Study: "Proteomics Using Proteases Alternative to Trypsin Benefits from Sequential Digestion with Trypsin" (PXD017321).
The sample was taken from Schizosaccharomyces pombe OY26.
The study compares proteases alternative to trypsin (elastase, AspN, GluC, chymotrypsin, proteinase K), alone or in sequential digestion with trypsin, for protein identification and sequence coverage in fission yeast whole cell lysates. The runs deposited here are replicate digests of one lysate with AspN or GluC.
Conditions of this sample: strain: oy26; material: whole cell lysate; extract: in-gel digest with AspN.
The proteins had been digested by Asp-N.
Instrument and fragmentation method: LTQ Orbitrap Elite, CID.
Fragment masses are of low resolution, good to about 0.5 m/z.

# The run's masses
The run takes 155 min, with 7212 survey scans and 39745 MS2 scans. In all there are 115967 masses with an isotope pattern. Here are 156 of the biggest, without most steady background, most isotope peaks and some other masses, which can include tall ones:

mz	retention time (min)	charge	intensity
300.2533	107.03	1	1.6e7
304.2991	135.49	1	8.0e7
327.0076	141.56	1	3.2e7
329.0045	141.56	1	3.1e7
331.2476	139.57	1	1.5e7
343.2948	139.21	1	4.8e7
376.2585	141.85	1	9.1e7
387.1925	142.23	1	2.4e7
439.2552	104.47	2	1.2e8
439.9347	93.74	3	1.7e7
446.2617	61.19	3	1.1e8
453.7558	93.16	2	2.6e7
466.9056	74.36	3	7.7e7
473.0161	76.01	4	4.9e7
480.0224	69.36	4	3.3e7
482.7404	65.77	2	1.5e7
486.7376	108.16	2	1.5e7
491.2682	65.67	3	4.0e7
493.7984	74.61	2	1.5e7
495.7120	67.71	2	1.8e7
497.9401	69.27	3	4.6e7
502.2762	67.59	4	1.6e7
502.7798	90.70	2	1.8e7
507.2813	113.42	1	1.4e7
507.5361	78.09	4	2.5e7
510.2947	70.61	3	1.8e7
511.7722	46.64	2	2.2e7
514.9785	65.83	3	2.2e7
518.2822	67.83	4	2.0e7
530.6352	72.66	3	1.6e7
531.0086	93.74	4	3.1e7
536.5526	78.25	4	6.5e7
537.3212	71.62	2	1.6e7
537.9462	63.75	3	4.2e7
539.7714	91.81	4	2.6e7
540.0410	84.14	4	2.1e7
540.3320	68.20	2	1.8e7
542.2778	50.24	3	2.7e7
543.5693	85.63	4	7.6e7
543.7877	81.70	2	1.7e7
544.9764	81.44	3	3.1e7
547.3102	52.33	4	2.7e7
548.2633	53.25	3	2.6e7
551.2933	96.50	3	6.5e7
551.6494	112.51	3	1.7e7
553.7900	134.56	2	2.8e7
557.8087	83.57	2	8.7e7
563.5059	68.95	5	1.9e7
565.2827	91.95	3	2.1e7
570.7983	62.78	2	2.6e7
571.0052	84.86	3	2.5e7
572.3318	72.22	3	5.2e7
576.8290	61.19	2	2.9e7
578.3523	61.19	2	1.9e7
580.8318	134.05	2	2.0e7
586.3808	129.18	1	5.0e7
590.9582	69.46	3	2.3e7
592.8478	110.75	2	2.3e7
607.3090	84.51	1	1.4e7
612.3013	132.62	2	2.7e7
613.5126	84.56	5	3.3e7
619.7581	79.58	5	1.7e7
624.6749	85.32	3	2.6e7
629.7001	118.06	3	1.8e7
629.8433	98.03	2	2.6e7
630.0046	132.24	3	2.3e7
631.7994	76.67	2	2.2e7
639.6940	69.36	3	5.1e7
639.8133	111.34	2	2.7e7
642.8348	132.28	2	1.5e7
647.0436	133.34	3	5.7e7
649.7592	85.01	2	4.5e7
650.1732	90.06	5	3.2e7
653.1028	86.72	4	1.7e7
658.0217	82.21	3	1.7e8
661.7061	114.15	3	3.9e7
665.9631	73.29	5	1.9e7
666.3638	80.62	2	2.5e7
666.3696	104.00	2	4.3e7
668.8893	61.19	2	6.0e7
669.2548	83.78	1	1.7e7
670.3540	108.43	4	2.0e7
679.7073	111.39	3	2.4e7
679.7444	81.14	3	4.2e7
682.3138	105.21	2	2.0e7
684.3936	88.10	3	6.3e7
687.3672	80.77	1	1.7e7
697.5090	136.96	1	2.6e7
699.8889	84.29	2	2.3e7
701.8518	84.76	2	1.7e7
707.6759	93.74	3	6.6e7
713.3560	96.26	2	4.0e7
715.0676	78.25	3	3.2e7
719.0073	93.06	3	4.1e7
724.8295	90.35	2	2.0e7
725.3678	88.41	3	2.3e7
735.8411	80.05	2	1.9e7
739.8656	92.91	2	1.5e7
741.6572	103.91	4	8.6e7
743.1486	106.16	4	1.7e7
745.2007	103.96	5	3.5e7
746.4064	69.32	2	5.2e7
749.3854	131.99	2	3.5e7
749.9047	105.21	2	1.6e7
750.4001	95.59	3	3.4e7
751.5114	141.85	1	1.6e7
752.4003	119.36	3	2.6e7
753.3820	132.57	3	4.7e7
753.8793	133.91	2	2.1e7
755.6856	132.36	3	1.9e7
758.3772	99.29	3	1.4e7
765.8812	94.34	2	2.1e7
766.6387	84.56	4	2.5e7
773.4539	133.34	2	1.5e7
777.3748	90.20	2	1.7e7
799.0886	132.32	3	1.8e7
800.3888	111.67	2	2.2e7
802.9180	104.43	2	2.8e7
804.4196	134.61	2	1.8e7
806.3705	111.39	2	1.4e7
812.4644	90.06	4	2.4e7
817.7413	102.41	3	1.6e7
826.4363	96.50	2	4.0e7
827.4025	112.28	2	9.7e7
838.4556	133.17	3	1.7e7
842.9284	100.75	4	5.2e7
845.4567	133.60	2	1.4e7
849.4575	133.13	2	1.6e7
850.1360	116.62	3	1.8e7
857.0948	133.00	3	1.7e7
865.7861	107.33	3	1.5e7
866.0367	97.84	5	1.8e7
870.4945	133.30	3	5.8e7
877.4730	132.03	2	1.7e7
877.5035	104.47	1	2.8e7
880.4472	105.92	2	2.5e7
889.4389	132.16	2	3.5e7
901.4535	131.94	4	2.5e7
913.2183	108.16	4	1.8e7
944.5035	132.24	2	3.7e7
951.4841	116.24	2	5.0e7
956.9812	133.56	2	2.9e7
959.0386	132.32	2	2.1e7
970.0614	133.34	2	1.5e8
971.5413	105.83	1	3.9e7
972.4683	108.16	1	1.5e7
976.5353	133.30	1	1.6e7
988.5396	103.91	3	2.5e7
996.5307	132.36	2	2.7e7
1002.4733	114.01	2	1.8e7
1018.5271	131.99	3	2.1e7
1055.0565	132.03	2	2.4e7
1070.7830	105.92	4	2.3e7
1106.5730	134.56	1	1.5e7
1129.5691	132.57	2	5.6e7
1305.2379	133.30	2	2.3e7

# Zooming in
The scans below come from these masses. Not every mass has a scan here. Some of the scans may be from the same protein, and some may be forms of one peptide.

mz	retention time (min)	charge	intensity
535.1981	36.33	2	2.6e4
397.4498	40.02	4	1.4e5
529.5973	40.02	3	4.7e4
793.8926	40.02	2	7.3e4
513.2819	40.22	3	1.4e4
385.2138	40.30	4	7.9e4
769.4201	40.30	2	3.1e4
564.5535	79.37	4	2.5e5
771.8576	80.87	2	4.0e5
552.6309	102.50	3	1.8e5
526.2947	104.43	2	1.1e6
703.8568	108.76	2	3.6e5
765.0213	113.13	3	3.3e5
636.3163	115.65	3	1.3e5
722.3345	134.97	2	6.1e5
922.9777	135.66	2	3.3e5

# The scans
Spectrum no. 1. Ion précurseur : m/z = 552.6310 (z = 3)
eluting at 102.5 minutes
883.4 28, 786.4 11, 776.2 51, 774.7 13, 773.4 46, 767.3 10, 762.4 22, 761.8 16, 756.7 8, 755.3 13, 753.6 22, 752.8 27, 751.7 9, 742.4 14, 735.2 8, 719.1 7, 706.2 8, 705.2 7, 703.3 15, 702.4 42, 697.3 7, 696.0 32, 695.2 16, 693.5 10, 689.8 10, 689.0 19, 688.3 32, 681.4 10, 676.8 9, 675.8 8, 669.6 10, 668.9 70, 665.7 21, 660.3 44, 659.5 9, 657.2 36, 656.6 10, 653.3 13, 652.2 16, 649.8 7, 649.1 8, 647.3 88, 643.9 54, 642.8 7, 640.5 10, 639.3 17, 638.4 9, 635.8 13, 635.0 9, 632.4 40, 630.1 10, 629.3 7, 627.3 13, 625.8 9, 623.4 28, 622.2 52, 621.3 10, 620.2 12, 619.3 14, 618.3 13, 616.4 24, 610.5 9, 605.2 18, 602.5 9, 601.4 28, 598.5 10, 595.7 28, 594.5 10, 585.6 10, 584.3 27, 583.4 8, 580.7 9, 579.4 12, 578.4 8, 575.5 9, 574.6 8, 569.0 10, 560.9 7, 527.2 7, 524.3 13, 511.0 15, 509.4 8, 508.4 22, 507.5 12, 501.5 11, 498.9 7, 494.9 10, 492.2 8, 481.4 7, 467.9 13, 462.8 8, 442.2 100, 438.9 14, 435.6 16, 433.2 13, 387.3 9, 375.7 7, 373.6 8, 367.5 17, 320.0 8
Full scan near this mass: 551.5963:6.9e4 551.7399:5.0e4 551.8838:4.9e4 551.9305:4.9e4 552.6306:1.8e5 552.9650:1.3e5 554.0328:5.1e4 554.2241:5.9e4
First choice: DGFVKILPYDRVFS
Conf.: secure, 99%
Also possible: none found
From: Uncharacterized peptidase C22G7.01c (SPAC22G7.01c, Q09795)
Assignments: 442.2 y7++, 668.9 y11++, 776.2 b13++, 773.4 b7, 660.3 b6, 702.4 b12++, 883.4 y7, 508.4 y4 or b9-H2O++, 619.3 y10++, 786.4 y6, 387.3 b7++, 320.0 b3, 498.9 y8++

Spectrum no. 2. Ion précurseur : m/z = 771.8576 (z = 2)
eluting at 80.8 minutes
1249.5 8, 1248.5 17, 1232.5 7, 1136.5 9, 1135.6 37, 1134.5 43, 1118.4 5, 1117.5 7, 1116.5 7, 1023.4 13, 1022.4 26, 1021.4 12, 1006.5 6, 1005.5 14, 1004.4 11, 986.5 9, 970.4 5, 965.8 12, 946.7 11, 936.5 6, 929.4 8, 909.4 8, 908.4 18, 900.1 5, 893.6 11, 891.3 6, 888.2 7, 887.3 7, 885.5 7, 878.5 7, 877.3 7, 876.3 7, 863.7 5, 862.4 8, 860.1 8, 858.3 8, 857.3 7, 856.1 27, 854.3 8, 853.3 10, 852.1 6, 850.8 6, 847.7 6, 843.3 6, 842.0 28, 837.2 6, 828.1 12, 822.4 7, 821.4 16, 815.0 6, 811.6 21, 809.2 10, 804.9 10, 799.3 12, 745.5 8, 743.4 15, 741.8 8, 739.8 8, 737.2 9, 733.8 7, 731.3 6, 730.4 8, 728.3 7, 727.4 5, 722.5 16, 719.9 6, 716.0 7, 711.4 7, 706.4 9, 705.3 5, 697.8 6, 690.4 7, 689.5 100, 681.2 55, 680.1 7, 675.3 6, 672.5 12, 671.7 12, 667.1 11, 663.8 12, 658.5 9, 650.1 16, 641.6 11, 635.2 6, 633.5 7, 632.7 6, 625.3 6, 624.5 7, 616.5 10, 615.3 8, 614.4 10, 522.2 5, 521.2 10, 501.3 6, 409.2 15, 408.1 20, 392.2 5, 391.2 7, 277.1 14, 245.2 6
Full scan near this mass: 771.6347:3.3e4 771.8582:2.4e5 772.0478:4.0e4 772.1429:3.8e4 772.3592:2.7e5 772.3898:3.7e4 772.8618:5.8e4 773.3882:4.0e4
First choice: DEYLNSGNKINEF
Conf.: secure, 99%
Also possible: none found
From: Uncharacterized peptidase C22G7.01c (SPAC22G7.01c, Q09795)
Assignments: 689.5 b12++, 1134.5 b10, 1135.6 y10, 1022.4 y9, 408.1 b3, 908.4 y8, 1248.5 b11, 821.4 y7, 409.2 y3, 277.1 y2-H2O, 1023.4 y9 isotope, 1021.4 b9, 1004.4 b9-NH3 or y9-H2O, 521.2 b4, 1136.5 y10 isotope, 909.4 y8 isotope, 1249.5 b11 isotope, 1116.5 b10-H2O, 822.4 y7 isotope, 876.3 b8-NH3, 635.2 b5, 891.3 y8-NH3, 245.2 b2

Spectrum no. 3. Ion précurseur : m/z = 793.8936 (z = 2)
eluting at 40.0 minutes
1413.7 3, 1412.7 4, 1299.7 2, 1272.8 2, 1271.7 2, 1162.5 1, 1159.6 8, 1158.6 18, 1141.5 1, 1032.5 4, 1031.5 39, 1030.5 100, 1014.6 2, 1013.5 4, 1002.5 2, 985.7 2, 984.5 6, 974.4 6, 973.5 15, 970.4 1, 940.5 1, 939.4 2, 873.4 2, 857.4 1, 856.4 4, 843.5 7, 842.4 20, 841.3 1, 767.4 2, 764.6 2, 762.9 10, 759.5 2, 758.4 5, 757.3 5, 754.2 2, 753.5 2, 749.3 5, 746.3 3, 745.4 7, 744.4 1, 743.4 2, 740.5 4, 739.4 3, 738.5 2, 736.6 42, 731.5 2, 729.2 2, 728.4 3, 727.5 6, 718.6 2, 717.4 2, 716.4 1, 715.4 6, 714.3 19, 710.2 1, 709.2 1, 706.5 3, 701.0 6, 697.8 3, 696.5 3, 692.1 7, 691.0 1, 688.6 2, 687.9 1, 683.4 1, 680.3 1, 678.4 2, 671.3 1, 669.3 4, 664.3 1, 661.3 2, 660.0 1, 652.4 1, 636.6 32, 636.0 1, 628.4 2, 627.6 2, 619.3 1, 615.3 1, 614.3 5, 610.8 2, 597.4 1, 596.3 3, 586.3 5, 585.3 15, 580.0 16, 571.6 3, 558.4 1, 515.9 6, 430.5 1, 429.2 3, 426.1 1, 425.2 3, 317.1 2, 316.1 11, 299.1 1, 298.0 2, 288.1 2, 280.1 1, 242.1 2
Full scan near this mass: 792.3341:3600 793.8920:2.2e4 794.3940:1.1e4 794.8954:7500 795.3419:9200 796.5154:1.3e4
First choice: DAELKGMKEC(+57.02)HIR
Conf.: secure, 99%
Also possible: none found
From: Uncharacterized peptidase C22G7.01c (SPAC22G7.01c, Q09795)
Assignments: 1030.5 y8, 736.6 y12++, 1031.5 y8 isotope, 636.6 y10++, 842.4 y6, 714.3 y5, 1158.6 y9, 580.0 y9++, 585.3 y4, 973.5 y7, 316.1 b3, 1159.6 y9 isotope, 843.5 y6 isotope, 745.4 b7, 701.0 y11++, 974.4 y7 isotope, 715.4 y5 isotope, 515.9 y8++, 984.5 b9-H2O, 586.3 y4 isotope, 614.3 b6, 1013.5 y8-NH3, 1412.7 b12, 856.4 b8-NH3, 425.2 y3, 429.2 b4, 596.3 b6-H2O, 746.3 b7 isotope, 1413.7 b12 isotope, 1002.5 b9, 1271.7 y10, 1014.6 y8-NH3 isotope, 1272.8 y10 isotope, 985.7 b9-H2O isotope, 615.3 b6 isotope, 857.4 b8-NH3 isotope, 597.4 b6-H2O isotope, 426.1 y3 isotope

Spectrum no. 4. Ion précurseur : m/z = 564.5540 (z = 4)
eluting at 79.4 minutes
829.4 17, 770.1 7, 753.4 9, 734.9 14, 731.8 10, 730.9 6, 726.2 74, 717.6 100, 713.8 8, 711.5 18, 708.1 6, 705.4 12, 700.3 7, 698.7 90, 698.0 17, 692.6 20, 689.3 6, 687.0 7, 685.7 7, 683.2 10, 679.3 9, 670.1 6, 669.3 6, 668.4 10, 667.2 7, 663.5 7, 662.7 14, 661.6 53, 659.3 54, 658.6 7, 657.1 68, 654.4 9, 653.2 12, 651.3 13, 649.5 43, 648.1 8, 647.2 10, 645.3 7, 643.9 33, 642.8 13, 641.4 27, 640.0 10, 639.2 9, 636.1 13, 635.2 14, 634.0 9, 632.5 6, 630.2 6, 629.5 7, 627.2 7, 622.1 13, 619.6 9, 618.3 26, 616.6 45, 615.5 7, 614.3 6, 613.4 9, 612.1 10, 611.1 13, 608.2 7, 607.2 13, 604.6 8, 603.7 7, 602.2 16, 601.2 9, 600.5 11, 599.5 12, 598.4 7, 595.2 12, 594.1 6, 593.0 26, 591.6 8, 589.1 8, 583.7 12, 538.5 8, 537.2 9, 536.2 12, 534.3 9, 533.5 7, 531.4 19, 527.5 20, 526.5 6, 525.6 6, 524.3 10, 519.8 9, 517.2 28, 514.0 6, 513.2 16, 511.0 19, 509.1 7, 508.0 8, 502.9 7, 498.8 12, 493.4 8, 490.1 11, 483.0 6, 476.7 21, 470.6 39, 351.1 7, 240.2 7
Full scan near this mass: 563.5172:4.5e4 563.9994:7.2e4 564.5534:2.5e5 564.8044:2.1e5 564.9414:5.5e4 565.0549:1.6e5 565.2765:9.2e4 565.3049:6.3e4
First choice: DRRALIEAATSKNPKFFFGS
Conf.: secure, 98%
Also possible: none found
From: Probable dihydroorotase (ura2, Q9UTI0)
Assignments: 717.6 b19+++, 698.7 b18+++, 657.1 b12++, 649.5 b17+++, 593.0 b11++, 829.4 y7

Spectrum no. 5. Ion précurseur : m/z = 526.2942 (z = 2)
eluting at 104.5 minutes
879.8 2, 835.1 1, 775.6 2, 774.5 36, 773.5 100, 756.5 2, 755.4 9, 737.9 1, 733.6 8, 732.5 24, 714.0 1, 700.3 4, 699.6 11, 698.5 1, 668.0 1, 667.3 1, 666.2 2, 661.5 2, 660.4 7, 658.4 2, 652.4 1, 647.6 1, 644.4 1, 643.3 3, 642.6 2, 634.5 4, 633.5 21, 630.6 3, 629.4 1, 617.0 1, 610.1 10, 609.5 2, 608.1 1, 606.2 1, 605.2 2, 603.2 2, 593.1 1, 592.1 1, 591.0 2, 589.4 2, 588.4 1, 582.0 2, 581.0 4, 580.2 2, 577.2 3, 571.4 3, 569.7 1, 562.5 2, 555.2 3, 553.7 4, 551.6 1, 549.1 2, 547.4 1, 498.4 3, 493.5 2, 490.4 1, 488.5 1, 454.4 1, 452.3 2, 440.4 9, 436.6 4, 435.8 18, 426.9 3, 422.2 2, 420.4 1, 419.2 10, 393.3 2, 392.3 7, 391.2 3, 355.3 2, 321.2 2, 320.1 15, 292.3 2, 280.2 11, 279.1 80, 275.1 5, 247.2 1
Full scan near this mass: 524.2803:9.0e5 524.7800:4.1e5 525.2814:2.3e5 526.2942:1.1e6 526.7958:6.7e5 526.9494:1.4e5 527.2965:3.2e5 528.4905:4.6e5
Against scan 1, the neutral mass is about 604.30 Da lighter. The peaks in common include scan 1's b3, b6 and b7. Moved by the same mass: that scan's y7 to 279.1 (y2 here).
First choice: DGFVKILPY
Conf.: secure, 99%
Also possible: none found
From: Uncharacterized peptidase C22G7.01c (SPAC22G7.01c, Q09795)
Assignments: 773.5 b7, 279.1 y2, 774.5 b7 isotope, 732.5 y6, 633.5 y5, 435.8 b8++, 320.1 b3, 419.2 b4, 755.4 b7-H2O, 440.4 y7++, 733.6 y6 isotope, 660.4 b6, 392.3 y3, 634.5 y5 isotope, 643.3 b6-NH3, 391.2 a4, 292.3 a3, 661.5 b6 isotope, 393.3 y3 isotope, 420.4 b4 isotope, 644.4 b6-NH3 isotope

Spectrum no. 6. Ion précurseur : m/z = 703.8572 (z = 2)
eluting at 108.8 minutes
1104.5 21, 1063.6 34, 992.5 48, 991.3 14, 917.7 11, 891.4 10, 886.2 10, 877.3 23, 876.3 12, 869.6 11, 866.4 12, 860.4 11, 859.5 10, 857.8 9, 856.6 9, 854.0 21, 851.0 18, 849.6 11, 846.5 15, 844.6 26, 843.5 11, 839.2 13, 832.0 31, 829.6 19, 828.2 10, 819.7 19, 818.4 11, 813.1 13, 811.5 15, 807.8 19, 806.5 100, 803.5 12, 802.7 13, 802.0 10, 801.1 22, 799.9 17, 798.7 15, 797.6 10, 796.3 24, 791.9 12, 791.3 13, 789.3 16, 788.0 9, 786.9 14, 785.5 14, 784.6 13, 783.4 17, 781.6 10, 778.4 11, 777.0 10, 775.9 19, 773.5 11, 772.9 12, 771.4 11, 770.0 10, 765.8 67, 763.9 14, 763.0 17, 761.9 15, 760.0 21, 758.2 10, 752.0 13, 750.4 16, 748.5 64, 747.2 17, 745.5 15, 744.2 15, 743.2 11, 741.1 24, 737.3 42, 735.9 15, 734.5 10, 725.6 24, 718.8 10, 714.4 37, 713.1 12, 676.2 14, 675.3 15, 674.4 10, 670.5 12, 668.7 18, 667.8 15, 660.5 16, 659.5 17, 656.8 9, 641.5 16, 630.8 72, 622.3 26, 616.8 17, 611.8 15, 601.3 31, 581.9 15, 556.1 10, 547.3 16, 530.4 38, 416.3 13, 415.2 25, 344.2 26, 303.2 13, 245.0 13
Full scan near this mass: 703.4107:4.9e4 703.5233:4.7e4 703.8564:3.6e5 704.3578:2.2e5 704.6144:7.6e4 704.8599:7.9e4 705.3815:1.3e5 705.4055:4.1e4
First choice: DEVAWLYNLRGA
Conf.: secure, 99%
Also possible: none found
From: Uncharacterized peptidase C22G7.01c (SPAC22G7.01c, Q09795)
Assignments: 806.5 y7, 630.8 b10++, 992.5 y8, 530.4 y5, 714.4 b6, 1063.6 y9, 601.3 b5, 344.2 b3, 415.2 b4, 877.3 b7, 1104.5 b9, 245.0 b2, 303.2 y3, 416.3 y4

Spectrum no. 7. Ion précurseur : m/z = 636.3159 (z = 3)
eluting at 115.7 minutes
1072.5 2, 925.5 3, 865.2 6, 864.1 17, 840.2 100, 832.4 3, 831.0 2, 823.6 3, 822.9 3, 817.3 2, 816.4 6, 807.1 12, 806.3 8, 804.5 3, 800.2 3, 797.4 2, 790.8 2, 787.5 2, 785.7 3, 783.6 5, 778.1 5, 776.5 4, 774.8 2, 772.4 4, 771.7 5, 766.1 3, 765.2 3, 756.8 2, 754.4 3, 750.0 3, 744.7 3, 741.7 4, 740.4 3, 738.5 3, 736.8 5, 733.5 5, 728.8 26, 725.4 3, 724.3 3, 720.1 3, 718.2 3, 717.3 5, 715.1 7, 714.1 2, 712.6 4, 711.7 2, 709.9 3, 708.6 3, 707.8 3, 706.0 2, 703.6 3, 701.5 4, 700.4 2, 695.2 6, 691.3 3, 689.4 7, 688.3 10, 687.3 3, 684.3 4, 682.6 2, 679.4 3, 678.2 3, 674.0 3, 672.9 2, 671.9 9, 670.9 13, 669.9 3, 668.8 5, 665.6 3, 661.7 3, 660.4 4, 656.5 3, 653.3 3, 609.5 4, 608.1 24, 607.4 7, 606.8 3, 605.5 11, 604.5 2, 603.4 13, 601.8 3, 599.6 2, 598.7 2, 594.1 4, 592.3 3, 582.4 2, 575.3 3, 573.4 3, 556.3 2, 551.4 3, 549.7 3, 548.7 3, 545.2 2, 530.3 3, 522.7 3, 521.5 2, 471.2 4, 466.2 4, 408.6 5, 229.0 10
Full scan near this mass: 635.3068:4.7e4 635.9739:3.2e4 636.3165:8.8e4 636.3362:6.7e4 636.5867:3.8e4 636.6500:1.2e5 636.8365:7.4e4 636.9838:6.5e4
First choice: DFAC(+57.02)IFGRKFYC(+57.02)IPL
Conf.: secure, 99%
Also possible: none found
From: Probable dihydroorotase (ura2, Q9UTI0)
Assignments: 840.2 b13++, 229.0 y2, 754.4 b6

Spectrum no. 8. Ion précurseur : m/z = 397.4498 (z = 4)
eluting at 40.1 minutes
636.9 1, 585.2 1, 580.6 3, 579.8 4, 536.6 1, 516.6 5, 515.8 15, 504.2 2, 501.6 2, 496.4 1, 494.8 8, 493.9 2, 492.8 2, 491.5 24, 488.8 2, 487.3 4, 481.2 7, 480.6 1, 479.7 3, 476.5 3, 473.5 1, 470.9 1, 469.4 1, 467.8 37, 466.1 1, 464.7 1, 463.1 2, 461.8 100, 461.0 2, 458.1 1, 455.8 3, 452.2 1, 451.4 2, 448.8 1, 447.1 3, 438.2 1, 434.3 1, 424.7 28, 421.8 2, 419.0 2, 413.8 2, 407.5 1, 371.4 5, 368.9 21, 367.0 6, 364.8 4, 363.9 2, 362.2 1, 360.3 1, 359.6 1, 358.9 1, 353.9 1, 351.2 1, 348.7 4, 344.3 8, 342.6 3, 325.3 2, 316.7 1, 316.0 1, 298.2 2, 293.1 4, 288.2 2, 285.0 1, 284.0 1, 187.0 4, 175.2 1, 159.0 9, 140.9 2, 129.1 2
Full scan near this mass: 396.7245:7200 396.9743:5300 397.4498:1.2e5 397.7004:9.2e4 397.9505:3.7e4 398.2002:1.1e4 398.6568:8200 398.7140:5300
First choice: DAELKGMKEC(+57.02)HIR
Conf.: secure, 99%
Also possible: none found
From: Uncharacterized peptidase C22G7.01c (SPAC22G7.01c, Q09795)
Assignments: 461.8 y11-H2O+++, 467.8 y11+++, 424.7 y10+++, 491.5 y12+++, 515.8 y8++, 159.0 a2 or b3++, 487.3 y7++, 187.0 b2, 579.8 y9++, 421.8 y6++

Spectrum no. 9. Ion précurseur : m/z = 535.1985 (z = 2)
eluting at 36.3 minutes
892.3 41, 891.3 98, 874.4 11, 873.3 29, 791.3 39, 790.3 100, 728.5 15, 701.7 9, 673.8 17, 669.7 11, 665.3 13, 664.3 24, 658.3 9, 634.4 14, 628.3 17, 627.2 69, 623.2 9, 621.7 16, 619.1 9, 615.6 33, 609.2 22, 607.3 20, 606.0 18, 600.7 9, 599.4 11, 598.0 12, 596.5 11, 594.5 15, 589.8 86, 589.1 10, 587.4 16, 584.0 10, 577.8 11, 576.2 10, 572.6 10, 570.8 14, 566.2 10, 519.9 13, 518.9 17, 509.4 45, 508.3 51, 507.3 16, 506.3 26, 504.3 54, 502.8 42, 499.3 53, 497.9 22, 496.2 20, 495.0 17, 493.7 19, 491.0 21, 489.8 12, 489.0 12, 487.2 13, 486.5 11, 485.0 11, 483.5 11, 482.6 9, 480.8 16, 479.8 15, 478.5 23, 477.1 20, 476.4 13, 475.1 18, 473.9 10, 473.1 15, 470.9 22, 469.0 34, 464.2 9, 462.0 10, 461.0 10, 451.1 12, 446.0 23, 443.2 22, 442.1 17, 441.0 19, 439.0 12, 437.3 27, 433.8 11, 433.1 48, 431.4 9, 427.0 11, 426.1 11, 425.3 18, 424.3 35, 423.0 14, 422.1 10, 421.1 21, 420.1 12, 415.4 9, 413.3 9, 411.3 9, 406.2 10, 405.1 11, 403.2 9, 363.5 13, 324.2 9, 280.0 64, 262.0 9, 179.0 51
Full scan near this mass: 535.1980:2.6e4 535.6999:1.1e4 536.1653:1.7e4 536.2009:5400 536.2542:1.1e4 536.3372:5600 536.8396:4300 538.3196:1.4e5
First choice: DAHSSEYTC(+57.02)
Conf.: secure, 99%
Also possible: none found
From: Uncharacterized peptidase C22G7.01c (SPAC22G7.01c, Q09795)
Assignments: 790.3 b7, 891.3 b8, 627.2 b6, 280.0 y2, 179.0 y1, 892.3 b8 isotope, 791.3 b7 isotope, 873.3 b8-H2O, 609.2 b6-H2O, 443.2 y3, 628.3 b6 isotope, 874.4 b8-H2O isotope, 324.2 b3

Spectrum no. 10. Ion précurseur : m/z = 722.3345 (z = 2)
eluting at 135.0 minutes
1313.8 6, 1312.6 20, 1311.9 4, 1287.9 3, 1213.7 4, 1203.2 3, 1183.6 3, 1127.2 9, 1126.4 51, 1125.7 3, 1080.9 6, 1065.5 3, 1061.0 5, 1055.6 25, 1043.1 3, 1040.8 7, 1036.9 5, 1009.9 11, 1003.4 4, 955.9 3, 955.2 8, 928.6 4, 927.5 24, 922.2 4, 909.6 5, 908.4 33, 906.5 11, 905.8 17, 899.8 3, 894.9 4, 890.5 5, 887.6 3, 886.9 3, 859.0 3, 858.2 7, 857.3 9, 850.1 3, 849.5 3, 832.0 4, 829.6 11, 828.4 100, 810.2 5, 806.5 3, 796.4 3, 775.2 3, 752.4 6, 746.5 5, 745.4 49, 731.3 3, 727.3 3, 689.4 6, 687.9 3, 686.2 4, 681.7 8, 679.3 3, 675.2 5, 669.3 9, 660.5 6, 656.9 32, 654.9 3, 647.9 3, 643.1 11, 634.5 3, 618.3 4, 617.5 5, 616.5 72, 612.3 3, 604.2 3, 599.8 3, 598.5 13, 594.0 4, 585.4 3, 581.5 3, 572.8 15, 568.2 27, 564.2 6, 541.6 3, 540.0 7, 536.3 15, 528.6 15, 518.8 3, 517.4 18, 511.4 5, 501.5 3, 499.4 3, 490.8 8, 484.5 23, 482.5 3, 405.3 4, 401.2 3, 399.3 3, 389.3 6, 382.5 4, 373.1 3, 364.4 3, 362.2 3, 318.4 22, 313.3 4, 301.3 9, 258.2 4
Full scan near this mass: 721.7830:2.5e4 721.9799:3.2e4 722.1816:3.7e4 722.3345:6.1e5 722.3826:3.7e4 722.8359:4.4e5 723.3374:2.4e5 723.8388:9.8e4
First choice: DGC(+57.02)ALVEYFAWL
Conf.: secure, 99%
Also possible: none found
From: Uncharacterized peptidase C22G7.01c (SPAC22G7.01c, Q09795)
Assignments: 828.4 y6, 616.5 b6, 1126.4 b10, 745.4 b7, 908.4 b8, 1055.6 b9, 927.5 y7, 318.4 y2, 1312.6 b11, 517.4 b5, 536.3 y4, 829.6 y6 isotope, 1313.8 b11 isotope, 389.3 y3, 746.5 b7 isotope, 617.5 b6 isotope, 928.6 y7 isotope, 727.3 b7-H2O

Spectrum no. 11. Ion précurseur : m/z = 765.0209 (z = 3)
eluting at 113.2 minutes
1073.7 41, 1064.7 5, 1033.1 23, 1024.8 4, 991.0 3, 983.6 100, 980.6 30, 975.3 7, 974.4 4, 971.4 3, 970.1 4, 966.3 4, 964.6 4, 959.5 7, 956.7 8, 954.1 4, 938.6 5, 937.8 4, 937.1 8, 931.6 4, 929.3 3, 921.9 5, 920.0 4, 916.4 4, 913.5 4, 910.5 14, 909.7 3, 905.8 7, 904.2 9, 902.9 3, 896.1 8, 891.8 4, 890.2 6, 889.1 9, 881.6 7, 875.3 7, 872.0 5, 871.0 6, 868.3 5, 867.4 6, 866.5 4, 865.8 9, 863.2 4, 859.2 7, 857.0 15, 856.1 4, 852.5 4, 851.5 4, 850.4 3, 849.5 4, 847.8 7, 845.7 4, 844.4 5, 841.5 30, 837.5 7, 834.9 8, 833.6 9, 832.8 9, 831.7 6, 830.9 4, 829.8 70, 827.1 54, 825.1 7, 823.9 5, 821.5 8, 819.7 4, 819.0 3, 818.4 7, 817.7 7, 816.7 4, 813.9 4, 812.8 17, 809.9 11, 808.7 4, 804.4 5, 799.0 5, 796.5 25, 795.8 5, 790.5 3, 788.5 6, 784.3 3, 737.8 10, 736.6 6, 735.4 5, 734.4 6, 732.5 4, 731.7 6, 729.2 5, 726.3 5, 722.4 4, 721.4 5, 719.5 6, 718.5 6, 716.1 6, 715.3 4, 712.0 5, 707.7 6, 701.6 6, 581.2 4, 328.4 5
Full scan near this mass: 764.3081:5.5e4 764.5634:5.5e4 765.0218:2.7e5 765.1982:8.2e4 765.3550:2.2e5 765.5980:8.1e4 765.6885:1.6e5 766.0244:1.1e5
First choice: DLVPFHPNEVLQWHC(+57.02)SWE
Conf.: secure, 99%
Also possible: none found
From: Probable dihydroorotase (ura2, Q9UTI0)
Assignments: 983.6 y15++, 1073.7 b17++, 980.6 b16++, 1033.1 y16++, 857.0 b14++, 904.2 y6, 581.2 y4

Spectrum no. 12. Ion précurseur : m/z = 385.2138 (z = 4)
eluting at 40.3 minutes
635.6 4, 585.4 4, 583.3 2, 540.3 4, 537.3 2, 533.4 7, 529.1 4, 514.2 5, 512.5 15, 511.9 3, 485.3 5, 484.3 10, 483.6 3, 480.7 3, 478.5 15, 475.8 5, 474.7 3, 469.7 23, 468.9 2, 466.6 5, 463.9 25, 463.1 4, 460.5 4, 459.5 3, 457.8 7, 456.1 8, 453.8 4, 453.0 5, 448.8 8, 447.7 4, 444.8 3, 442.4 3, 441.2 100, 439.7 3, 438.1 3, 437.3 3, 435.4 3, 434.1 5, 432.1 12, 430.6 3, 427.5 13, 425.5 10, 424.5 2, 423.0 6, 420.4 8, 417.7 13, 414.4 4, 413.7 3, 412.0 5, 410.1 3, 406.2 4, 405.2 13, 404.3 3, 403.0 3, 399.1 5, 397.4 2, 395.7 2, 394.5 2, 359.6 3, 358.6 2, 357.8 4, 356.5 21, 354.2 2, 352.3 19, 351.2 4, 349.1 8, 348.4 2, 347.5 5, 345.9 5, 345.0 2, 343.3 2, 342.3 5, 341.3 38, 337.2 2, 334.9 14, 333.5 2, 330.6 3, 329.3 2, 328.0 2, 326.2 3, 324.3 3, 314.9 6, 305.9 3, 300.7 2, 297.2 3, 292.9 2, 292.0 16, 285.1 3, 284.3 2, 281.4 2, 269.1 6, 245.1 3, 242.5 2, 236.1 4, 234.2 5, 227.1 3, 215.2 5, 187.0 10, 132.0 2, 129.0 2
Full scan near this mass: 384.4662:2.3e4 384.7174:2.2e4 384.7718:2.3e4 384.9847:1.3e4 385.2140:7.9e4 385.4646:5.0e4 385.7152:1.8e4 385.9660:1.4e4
First choice: DERKVTPEVSKHL
Conf.: secure, 99%
Also possible: none found
From: Uncharacterized peptidase C22G7.01c (SPAC22G7.01c, Q09795)
Assignments: 356.5 b6-H2O++ or y6++, 352.3 b9+++, 478.5 b8++, 432.1 y11+++, 484.3 y4, 269.1 y2, 245.1 b2, 583.3 y5

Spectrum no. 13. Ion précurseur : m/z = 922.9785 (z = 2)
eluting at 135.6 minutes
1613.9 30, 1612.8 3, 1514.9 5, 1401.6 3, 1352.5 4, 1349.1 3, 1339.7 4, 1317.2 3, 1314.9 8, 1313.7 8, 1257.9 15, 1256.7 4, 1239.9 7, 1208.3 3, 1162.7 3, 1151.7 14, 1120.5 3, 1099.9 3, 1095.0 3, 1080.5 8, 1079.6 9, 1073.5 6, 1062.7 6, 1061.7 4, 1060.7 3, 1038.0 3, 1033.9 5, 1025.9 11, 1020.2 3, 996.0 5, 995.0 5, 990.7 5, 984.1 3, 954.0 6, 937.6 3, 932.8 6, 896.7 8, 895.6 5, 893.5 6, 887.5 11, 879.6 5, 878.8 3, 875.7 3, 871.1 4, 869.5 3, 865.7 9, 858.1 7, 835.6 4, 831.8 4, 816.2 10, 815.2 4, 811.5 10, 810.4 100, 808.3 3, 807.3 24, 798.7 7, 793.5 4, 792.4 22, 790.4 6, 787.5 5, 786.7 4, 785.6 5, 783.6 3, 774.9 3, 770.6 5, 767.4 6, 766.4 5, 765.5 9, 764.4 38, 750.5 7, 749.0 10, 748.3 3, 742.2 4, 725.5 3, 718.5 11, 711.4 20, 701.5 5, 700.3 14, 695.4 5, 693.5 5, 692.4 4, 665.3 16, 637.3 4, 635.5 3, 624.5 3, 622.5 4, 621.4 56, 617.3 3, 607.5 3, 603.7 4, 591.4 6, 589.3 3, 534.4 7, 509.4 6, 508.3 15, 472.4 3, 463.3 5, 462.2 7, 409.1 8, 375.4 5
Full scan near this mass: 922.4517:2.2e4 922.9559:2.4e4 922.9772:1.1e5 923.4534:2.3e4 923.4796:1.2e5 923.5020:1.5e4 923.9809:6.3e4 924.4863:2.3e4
First choice: DVPYNPVFFAYSLVTL
Conf.: probable, 90%
Also possible: none found
From: Uncharacterized peptidase C22G7.01c (SPAC22G7.01c, Q09795)
Assignments: 1613.9 y14-NH3, 1079.6 b9, 1313.7 b11, 1080.5 b9 isotope, 1314.9 b11 isotope, 767.4 b7-H2O, 695.4 y6, 1256.7 y11, 589.3 b5

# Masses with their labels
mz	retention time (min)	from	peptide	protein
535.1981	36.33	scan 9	DAHSSEYTC(+57.02)	SPAC22G7.01c
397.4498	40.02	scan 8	DAELKGMKEC(+57.02)HIR	SPAC22G7.01c
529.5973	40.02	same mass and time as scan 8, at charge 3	DAELKGMKEC(+57.02)HIR	SPAC22G7.01c
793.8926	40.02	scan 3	DAELKGMKEC(+57.02)HIR	SPAC22G7.01c
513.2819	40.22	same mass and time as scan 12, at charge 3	DERKVTPEVSKHL	SPAC22G7.01c
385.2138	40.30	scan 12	DERKVTPEVSKHL	SPAC22G7.01c
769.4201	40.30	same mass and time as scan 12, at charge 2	DERKVTPEVSKHL	SPAC22G7.01c
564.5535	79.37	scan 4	DRRALIEAATSKNPKFFFGS	ura2
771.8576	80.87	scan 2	DEYLNSGNKINEF	SPAC22G7.01c
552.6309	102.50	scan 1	DGFVKILPYDRVFS	SPAC22G7.01c
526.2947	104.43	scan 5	DGFVKILPY	SPAC22G7.01c
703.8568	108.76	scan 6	DEVAWLYNLRGA	SPAC22G7.01c
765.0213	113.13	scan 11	DLVPFHPNEVLQWHC(+57.02)SWE	ura2
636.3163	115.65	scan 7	DFAC(+57.02)IFGRKFYC(+57.02)IPL	ura2
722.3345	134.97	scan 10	DGC(+57.02)ALVEYFAWL	SPAC22G7.01c
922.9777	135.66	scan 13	DVPYNPVFFAYSLVTL	SPAC22G7.01c

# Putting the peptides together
- Scans 1, 2, 3, 5, 6, 8, 9, 10, 12 and 13: 9 peptides of Uncharacterized peptidase C22G7.01c (SPAC22G7.01c, Q09795). These scans cover residues 30-38, 199-226, 234-260 and 305-342 of its 598 residues.
- Scans 4, 7 and 11: 3 peptides of Probable dihydroorotase (ura2, Q9UTI0). These scans cover residues 220-239, 283-297 and 320-337 of its 337 residues.